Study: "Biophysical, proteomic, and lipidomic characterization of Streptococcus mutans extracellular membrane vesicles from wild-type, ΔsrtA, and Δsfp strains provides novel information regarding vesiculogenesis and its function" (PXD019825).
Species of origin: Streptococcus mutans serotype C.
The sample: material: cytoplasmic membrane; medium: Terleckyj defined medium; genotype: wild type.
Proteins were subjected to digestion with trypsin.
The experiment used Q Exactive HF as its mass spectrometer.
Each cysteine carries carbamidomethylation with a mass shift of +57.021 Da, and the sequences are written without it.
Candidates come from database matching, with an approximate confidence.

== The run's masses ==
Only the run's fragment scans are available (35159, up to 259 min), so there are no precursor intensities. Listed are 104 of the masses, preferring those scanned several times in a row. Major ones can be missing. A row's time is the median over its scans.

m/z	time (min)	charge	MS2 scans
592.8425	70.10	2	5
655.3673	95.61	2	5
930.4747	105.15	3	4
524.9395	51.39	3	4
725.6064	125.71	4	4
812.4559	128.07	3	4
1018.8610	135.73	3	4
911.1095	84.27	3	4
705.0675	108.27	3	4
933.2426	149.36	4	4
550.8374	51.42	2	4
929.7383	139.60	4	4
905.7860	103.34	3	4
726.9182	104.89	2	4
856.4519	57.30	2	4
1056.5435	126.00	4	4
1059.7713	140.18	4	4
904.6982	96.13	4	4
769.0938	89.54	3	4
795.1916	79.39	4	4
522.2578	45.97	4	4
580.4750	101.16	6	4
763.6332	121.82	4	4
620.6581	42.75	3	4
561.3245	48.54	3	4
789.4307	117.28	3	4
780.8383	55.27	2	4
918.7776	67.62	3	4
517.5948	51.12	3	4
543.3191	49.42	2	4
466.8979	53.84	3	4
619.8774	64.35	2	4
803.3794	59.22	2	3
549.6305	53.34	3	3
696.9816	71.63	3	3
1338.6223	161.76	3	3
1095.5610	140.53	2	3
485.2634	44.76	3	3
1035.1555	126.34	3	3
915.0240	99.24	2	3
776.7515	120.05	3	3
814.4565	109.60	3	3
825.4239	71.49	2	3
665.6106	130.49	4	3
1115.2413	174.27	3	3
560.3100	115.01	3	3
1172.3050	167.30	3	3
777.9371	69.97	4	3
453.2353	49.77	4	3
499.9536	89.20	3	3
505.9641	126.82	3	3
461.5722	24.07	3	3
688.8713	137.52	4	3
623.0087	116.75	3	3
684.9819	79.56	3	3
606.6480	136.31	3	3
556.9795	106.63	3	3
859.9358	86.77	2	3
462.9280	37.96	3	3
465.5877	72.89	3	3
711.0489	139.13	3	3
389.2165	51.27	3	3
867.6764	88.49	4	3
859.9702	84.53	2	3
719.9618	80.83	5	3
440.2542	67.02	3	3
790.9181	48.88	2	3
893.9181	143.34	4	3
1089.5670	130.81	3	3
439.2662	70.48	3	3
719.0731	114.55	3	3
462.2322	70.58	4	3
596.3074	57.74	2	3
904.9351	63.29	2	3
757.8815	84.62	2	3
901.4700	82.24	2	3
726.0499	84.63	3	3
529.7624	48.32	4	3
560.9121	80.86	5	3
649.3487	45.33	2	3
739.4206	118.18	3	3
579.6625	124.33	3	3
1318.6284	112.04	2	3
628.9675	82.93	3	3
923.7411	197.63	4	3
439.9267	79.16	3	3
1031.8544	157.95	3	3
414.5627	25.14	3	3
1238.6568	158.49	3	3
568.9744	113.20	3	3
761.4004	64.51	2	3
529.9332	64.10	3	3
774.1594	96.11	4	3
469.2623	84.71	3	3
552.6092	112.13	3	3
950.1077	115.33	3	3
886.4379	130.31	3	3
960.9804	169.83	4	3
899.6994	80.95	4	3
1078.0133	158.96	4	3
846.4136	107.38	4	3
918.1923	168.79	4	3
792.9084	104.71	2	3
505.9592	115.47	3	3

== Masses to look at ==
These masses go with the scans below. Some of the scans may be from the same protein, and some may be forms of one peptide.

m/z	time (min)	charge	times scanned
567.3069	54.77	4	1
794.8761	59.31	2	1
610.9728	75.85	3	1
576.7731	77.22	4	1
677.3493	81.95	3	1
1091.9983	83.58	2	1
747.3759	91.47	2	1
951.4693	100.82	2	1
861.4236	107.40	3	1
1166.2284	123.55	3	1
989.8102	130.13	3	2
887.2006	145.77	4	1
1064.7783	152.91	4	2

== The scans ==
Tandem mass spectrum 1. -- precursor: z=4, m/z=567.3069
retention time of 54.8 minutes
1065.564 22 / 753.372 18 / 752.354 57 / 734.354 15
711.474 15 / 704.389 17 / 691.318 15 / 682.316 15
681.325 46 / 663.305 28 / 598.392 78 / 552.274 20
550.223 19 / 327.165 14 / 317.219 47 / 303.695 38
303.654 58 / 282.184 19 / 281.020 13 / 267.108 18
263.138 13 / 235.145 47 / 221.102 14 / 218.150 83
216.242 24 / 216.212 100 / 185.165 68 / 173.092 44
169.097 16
Annotation:
- 218.15: y2
- 317.22: y3
- 598.39: y6
- 711.47: y7
- 681.33: b6
- 752.35: b7
- 550.22: b5-H2O
- 663.31: b6-H2O
- 734.35: b7-H2O
- 173.09: a2
- 169.10: internal PA
- 267.11: internal EH
- 282.18: internal IPA
Suggested sequence: AEEHTIALGQM(+15.99)TEKIPAIVAK
Est. probability: 90%
Close rivals: none in contention
Source protein: Septation ring formation regulator EzrA (ezrA, Q8DTQ3)

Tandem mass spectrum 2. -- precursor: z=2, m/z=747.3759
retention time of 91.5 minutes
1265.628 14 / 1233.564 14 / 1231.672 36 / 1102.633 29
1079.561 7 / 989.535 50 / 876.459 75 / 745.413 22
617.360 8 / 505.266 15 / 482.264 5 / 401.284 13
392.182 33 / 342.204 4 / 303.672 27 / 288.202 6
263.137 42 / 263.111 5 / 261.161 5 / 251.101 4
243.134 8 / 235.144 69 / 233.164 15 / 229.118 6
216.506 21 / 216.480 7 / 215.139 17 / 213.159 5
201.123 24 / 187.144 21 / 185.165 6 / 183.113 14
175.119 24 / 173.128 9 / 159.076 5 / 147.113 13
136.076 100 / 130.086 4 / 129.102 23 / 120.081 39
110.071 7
Annotation:
- 175.12: y1
- 288.20: y2
- 1079.56: y9
- 1265.63: y11
- 229.12: b2
- 201.12: a2
- 120.08: immonium F
Suggested sequence: EVADSSDIIFELR
Est. probability: 90%
Close rivals: none in contention
Source protein: ABC transporter ATP-binding protein (IGS65_002780, A0AAX1K4P6)
Probable co-eluting peptide: YVELIMQTDIIR [z=2] - b2 263.14, b3 392.18, y3 401.28, b4 505.27, y5 617.36, y6 745.41, y7 876.46, y8 989.54, y9 1102.63, y10 1231.67

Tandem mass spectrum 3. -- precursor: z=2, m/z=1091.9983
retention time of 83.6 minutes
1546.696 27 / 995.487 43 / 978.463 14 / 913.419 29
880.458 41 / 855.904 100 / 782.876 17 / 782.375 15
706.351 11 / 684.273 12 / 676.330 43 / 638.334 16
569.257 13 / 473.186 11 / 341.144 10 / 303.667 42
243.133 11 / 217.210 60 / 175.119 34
Annotation:
- 175.12: y1
- 638.33: y5
- 880.46: y7
- 995.49: y8
- 676.33: y11²⁺
- 782.38: y13²⁺
- 855.90: y14²⁺
- 913.42: y15²⁺
- 243.13: b2
- 473.19: b4
- 978.46: y8-NH3
- 1546.70: y13-NH3
- 341.14: internal PDQ
- 569.26: internal PDQLD
- 782.88: y13²⁺ M+1
Suggested sequence: LEDDFPDQLDDLESGYRR
Est. probability: 99%
Close rivals: none in contention
Source protein: Septation ring formation regulator EzrA (ezrA, Q8DTQ3)

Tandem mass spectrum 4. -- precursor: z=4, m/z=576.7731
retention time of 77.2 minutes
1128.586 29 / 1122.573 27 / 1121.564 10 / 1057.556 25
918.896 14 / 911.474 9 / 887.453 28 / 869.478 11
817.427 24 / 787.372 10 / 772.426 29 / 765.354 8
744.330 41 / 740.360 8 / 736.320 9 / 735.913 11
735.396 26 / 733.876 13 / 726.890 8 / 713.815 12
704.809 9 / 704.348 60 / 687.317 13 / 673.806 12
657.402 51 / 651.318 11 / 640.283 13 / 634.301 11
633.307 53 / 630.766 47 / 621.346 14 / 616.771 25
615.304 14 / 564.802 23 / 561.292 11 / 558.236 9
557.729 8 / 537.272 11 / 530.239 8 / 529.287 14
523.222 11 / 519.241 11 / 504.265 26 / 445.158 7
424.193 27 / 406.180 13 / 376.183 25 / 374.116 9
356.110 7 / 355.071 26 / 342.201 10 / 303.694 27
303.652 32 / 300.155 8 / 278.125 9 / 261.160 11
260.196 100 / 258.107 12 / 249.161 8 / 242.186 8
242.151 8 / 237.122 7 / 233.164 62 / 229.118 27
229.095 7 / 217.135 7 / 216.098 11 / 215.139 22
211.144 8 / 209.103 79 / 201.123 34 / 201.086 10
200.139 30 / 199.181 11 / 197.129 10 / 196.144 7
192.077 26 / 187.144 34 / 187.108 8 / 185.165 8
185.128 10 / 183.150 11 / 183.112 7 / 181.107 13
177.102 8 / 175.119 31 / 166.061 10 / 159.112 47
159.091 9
Annotation:
- 260.20: y2
- 504.27: y4
- 633.31: y5
- 704.35: y6
- 817.43: y7
- 713.82: y12²⁺
- 209.10: b2
- 424.19: b4
- 537.27: b5
- 651.32: b6
- 765.35: b7
- 523.22: b9²⁺
- 630.77: b11²⁺
- 744.33: b13²⁺
- 242.19: y2-H2O
- 615.30: y5-H2O
- 704.81: y12-H2O²⁺
- 278.13: b3-H2O
- 406.18: b4-H2O
- 557.73: b10-H2O²⁺
- 181.11: a2
- 356.11: internal EED-H2O
- 374.12: internal EED
- 445.16: internal AEED
- 558.24: b10-H2O²⁺ M+1
Suggested sequence: AHSQINNIESQLNLAEEDIK and a calcium ion in place of two protons (+37.947 Da), position not fixed by the fragments
Est. probability: 90%
Close rivals: none in contention
Source protein: Septation ring formation regulator EzrA (ezrA, Q8DTQ3)

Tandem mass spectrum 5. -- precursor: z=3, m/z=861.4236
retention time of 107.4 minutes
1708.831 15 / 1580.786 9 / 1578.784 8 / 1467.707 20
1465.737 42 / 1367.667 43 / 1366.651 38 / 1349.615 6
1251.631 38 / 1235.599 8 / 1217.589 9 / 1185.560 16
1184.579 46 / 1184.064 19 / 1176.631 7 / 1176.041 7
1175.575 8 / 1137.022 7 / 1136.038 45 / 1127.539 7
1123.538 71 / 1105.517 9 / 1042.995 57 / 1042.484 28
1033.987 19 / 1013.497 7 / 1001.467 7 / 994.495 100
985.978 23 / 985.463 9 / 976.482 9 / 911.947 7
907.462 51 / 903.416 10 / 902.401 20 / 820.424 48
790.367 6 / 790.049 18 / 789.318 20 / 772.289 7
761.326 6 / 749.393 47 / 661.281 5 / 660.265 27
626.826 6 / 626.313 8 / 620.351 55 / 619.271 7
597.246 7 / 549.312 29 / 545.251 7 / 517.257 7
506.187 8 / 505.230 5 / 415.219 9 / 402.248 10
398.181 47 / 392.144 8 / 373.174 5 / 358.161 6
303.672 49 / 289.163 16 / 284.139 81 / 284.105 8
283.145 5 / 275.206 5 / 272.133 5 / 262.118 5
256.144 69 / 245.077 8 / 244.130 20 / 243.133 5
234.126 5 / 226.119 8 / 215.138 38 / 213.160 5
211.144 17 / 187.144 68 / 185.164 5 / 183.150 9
Annotation: none
Suggested sequence: no peptide assigned

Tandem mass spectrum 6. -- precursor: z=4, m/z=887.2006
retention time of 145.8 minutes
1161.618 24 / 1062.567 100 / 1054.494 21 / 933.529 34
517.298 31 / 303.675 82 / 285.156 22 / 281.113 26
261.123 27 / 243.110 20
Annotation:
- 933.53: y9
- 1062.57: y10
- 1161.62: y11
- 285.16: b3
- 243.11: internal QN
- 261.12: internal PY
Suggested sequence: NAVSTIFQSYNLLPYMTAQQNVETALDISSVK
Est. probability: 60%
Close rivals: something unlisted, probability 40%
Source protein: ABC transporter ATP-binding protein (IGS65_002780, A0AAX1K4P6), if the peptide is right

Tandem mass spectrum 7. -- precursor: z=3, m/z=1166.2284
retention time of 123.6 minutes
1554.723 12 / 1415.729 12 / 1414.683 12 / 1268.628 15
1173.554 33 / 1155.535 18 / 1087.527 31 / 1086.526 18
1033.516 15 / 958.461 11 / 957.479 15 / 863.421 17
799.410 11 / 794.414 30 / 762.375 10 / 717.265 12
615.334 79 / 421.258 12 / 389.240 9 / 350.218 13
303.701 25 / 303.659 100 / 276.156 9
Annotation:
- 276.16: y2
- 389.24: y3
- 615.33: y5
- 762.38: y6
- 863.42: y7
- 1033.52: y9
- 350.22: b3
- 421.26: b4
- 794.41: b7
- 957.48: b8
- 1086.53: b9
- 1173.55: b10
- 1414.68: b12
- 1554.72: b28²⁺
- 1155.54: b10-H2O
- 1268.63: b11-H2O
Suggested sequence: VLHALEMYESLQASIEEGDSNFGITM(+15.99)PEIEK
Est. probability: 90%
Close rivals: none in contention
Source protein: Septation ring formation regulator EzrA (ezrA, Q8DTQ3)

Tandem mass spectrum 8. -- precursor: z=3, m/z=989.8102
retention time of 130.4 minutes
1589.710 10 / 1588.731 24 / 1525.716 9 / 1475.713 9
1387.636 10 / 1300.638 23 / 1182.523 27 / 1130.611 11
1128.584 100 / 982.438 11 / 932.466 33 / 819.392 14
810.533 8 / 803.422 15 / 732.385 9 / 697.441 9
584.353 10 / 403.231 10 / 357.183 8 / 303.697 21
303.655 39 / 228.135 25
Annotation:
- 403.23: y3
- 732.39: y6
- 803.42: y7
- 932.47: y8
- 1128.58: y10
- 1300.64: y12
- 1588.73: y15
- 228.14: b2
- 357.18: b3
- 1475.71: b13-H2O
Suggested sequence: NIEAEFSQFVTLNSSGDPVEASEILDR
Est. probability: 90%
Close rivals: none in contention
Source protein: Septation ring formation regulator EzrA (ezrA, Q8DTQ3)

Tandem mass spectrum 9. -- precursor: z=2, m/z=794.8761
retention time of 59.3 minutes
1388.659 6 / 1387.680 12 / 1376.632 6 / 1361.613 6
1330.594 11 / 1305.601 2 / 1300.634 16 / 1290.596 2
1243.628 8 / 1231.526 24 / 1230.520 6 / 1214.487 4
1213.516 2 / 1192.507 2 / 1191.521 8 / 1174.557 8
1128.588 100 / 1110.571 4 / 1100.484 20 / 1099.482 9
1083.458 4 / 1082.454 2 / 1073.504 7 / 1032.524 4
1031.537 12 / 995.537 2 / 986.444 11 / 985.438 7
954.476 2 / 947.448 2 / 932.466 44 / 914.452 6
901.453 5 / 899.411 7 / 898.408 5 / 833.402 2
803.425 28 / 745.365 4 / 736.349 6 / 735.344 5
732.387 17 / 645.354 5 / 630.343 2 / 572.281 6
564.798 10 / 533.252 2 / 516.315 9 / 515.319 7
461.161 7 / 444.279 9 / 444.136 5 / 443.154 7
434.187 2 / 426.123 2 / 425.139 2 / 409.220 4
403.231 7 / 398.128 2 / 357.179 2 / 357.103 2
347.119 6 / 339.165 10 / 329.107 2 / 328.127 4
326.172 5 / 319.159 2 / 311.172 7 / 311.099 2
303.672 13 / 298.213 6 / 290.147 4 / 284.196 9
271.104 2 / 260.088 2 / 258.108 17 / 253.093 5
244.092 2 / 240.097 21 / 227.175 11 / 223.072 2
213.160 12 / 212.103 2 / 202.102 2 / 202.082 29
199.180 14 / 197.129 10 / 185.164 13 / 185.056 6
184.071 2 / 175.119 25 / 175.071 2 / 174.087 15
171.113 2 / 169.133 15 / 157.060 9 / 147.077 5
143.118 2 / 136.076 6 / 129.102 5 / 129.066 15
Relative to scan 8, this peptide measures about 1378.67 Da lighter. Shared peaks include that scan's y3, y6, y7, y8, y10 and y12.
Annotation:
- 175.12: y1
- 290.15: y2
- 403.23: y3
- 516.32: y4
- 645.35: y5
- 732.39: y6
- 803.43: y7
- 932.47: y8
- 1031.54: y9
- 1128.59: y10
- 564.80: y10²⁺
- 1243.63: y11
- 1300.63: y12
- 1387.68: y13
- 202.08: b2
- 461.16: b5
- 914.45: y8-H2O
- 1110.57: y10-H2O
- 184.07: b2-H2O
- 185.06: b2-NH3
- 271.10: b3-H2O
- 328.13: b4-H2O
- 329.11: b4-NH3
- 443.15: b5-H2O
- 444.14: b5-NH3
- 174.09: a2
- 147.08: internal SS-CO
- 157.06: internal SS-H2O
- 169.13: internal PV-CO
- 175.07: internal SS
- 197.13: internal PV
- 199.18: internal IL-CO
- 227.18: internal IL
- 260.09: internal SGD
- 326.17: internal PVE
- 347.12: internal SSGD
Suggested sequence: NSSGDPVEASEILDR
Est. probability: 99%
Close rivals: none in contention
Source protein: Septation ring formation regulator EzrA (ezrA, Q8DTQ3)

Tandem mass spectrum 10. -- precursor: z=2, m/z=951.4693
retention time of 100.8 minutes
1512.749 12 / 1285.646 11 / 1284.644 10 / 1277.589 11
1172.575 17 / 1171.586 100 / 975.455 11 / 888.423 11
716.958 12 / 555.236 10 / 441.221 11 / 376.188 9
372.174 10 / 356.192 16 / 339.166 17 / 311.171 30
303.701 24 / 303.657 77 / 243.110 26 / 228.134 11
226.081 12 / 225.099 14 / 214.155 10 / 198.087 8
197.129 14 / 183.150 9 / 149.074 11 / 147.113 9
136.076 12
Annotation:
- 147.11: y1
- 975.46: y8
- 1171.59: y10
- 1284.64: y11
- 243.11: b2
- 356.19: b3
- 225.10: b2-H2O
- 226.08: b2-NH3
- 339.17: b3-NH3
- 197.13: internal PV
- 228.13: internal NL
- 311.17: internal PVN
- 372.17: internal EIE
- 376.19: internal LFD
- 555.24: internal PVNDE
- 1285.65: y11 M+1
Suggested sequence: QNLFDLPVNDEIEEVK
Est. probability: 90%
Close rivals: none in contention
Source protein: Septation ring formation regulator EzrA (ezrA, Q8DTQ3)

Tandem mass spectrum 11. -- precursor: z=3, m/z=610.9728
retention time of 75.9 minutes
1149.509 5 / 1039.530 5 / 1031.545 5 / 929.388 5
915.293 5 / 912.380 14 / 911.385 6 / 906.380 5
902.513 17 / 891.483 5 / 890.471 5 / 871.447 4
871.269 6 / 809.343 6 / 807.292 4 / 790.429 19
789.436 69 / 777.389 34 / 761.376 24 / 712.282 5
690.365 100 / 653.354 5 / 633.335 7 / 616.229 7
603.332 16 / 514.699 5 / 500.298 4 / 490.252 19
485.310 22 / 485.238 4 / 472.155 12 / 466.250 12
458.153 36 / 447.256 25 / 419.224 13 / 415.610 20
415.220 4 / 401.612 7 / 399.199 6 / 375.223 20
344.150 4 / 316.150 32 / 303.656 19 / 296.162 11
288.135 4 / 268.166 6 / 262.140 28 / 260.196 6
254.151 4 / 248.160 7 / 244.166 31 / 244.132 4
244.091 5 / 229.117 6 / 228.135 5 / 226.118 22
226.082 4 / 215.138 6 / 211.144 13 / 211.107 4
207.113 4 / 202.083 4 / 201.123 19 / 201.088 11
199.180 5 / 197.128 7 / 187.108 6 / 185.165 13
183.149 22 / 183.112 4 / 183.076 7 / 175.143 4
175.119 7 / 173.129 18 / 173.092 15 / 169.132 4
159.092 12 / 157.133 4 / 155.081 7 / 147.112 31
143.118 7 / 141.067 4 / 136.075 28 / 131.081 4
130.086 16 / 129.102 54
Annotation:
- 147.11: y1
- 262.14: y2
- 375.22: y3
- 490.25: y4
- 603.33: y5
- 690.37: y6
- 789.44: y7
- 902.51: y8
- 1031.55: y9
- 201.09: b2
- 485.24: b5
- 929.39: b9
- 129.10: y1-H2O
- 130.09: y1-NH3
- 244.13: y2-H2O
- 183.08: b2-H2O
- 296.16: b3-H2O
- 911.39: b9-H2O
- 912.38: b9-NH3
- 173.09: a2
- 316.15: internal SLD
- 399.20: internal IGNN
- 415.22: internal VSLD
Suggested sequence: EAIGNNSNELVSLDLDK
Est. probability: 99%
Close rivals: none in contention
Source protein: Septation ring formation regulator EzrA (ezrA, Q8DTQ3)

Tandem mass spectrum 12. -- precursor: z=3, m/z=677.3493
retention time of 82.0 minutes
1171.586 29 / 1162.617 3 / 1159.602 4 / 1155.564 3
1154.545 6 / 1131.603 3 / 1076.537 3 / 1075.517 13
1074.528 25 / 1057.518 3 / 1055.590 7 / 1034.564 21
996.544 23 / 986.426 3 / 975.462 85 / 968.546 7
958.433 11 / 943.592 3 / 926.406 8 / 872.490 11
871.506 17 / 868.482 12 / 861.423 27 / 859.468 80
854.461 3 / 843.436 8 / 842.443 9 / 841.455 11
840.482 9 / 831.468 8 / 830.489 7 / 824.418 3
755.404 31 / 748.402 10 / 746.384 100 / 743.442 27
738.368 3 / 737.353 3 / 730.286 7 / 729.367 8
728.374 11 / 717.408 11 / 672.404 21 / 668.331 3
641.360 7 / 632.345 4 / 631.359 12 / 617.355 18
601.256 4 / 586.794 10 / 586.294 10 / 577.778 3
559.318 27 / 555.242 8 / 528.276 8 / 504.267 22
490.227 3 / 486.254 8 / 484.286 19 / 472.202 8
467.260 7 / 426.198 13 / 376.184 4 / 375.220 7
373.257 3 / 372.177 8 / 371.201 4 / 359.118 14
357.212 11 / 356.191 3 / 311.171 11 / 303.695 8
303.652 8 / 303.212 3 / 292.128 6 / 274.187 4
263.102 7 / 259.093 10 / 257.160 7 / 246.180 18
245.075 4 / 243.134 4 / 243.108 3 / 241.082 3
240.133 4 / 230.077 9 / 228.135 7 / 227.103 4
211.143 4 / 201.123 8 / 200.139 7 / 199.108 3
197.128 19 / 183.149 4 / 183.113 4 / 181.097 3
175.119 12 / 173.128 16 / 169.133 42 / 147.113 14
Against scan 10, the neutral mass is about 128.10 Da heavier. Shared peaks include scan 10's y1, y8 and y10. Moved by the same mass: that scan's b3 to 484.29 (b4 here).
Annotation:
- 147.11: y1
- 246.18: y2
- 375.22: y3
- 504.27: y4
- 617.36: y5
- 861.42: y7
- 975.46: y8
- 1074.53: y9
- 1171.59: y10
- 586.29: y10²⁺
- 257.16: b2
- 371.20: b3
- 484.29: b4
- 631.36: b5
- 746.38: b6
- 859.47: b7
- 1055.59: b9
- 357.21: y3-H2O
- 486.25: y4-H2O
- 958.43: y8-NH3
- 1057.52: y9-NH3
- 1154.55: y10-NH3
- 577.78: y10-NH3²⁺
- 240.13: b2-NH3
- 467.26: b4-NH3
- 728.37: b6-H2O
- 729.37: b6-NH3
- 841.46: b7-H2O
- 842.44: b7-NH3
- 831.47: a7
- 169.13: internal PV-CO
- 183.15: internal LP-CO
- 197.13: internal PV
- 200.14: internal NL-CO
- 211.14: internal LP
- 228.14: internal NL
- 230.08: internal ND
- 241.08: internal EE-H2O
- 243.11: internal QN
- 243.13: internal EI
- 245.08: internal DE
- 259.09: internal EE
- 263.10: internal FD
- 311.17: internal PVN
- 356.19: internal QNL
- 359.12: internal NDE
- 372.18: internal EIE
- 376.18: internal LFD
- 426.20: internal PVND
- 472.20: internal NDEI
- 490.23: internal NLFD
- 555.24: internal PVNDE
- 586.79: y10²⁺ M+1
Suggested sequence: KQNLFDLPVNDEIEEVK
Est. probability: 90%
Close rivals: none in contention
Source protein: Septation ring formation regulator EzrA (ezrA, Q8DTQ3)

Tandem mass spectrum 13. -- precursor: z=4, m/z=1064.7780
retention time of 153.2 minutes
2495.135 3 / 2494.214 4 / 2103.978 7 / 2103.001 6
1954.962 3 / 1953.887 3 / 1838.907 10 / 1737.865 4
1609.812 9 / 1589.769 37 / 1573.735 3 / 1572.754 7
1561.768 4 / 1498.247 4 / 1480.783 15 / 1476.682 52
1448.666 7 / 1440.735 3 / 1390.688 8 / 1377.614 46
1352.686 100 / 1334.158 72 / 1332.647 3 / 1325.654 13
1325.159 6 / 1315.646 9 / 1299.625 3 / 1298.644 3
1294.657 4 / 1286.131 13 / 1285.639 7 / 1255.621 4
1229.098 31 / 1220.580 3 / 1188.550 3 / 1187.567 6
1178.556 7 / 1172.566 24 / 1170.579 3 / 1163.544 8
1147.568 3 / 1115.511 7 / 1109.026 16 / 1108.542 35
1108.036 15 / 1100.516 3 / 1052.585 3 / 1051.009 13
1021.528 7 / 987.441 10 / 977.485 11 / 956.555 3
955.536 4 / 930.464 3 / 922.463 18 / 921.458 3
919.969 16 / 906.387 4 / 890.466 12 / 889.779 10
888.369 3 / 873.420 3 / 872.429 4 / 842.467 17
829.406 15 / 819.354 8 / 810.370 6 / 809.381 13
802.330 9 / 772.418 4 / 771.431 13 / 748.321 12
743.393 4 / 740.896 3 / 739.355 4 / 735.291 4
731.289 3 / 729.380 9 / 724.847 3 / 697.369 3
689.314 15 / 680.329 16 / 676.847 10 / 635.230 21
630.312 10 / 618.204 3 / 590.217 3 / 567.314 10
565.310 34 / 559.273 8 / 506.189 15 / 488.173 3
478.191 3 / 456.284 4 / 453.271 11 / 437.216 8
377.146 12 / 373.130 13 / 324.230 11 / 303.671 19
Annotation:
- 437.22: y3
- 565.31: y4
- 680.33: y5
- 809.38: y6
- 922.46: y7
- 1021.53: y8
- 1108.54: y9
- 1255.62: y10
- 1352.69: y11
- 676.85: y11²⁺
- 1480.78: y12
- 740.90: y12²⁺
- 1609.81: y13
- 1737.87: y14
- 1838.91: y15
- 919.97: y15²⁺
- 977.49: y16²⁺
- 1051.01: y17²⁺
- 1108.04: y18²⁺
- 1172.57: y19²⁺
- 1229.10: y20²⁺
- 1285.64: y21²⁺
- 1334.16: y22²⁺
- 889.78: y22³⁺
- 1390.69: y23²⁺
- 377.15: b3
- 506.19: b4
- 635.23: b5
- 748.32: b6
- 819.35: b7
- 906.39: b8
- 1377.61: b12
- 689.31: b12²⁺
- 1476.68: b13
- 1589.77: b14
- 1163.54: y19-H2O²⁺
- 1220.58: y20-NH3²⁺
- 1325.16: y22-H2O²⁺
- 1325.65: y22-NH3²⁺
- 488.17: b4-H2O
- 618.20: b5-NH3
- 731.29: b6-NH3
- 802.33: b7-NH3
- 888.37: b8-H2O
- 987.44: b9-H2O
- 1572.75: b14-NH3
- 1315.65: b23-NH3²⁺
- 478.19: a4
- 1561.77: a14
- 324.23: internal LPI
- 453.27: internal PIIE
- 456.28: internal KDVL
- 567.31: internal PIIEN
- 1286.13: y21²⁺ M+1
Suggested sequence: DFNEEIASVEKDVLPIIENFDTQEKPFSVLEDKFDR
Est. probability: 99%
Close rivals: none in contention
Source protein: Septation ring formation regulator EzrA (ezrA, Q8DTQ3)

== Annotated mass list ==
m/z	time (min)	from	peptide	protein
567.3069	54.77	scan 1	AEEHTIALGQM(+15.99)TEKIPAIVAK	ezrA
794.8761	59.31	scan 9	NSSGDPVEASEILDR	ezrA
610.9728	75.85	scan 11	EAIGNNSNELVSLDLDK	ezrA
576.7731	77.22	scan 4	AHSQINNIESQLNLAEEDIK + a calcium ion in place of two protons (+37.947 Da) (site open)	ezrA
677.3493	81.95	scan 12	KQNLFDLPVNDEIEEVK	ezrA
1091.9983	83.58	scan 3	LEDDFPDQLDDLESGYRR	ezrA
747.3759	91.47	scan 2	EVADSSDIIFELR	ABC transporter ATP-binding protein (A0AAX1K4P6)
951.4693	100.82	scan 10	QNLFDLPVNDEIEEVK	ezrA
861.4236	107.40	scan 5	unlabelled	-
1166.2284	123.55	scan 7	VLHALEMYESLQASIEEGDSNFGITM(+15.99)PEIEK	ezrA
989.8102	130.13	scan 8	NIEAEFSQFVTLNSSGDPVEASEILDR	ezrA
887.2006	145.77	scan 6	NAVSTIFQSYNLLPYMTAQQNVETALDISSVK (uncertain)	ABC transporter ATP-binding protein (A0AAX1K4P6), if the peptide is right
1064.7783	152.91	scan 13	DFNEEIASVEKDVLPIIENFDTQEKPFSVLEDKFDR	ezrA

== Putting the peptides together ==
- Scans 1, 3, 4, 7, 8, 9, 10, 11, 12 and 13: 10 peptides of Septation ring formation regulator EzrA (ezrA, Q8DTQ3). These scans cover residues 41-57, 106-125, 145-175, 179-244, 266-282 and 355-390 of its 574 residues.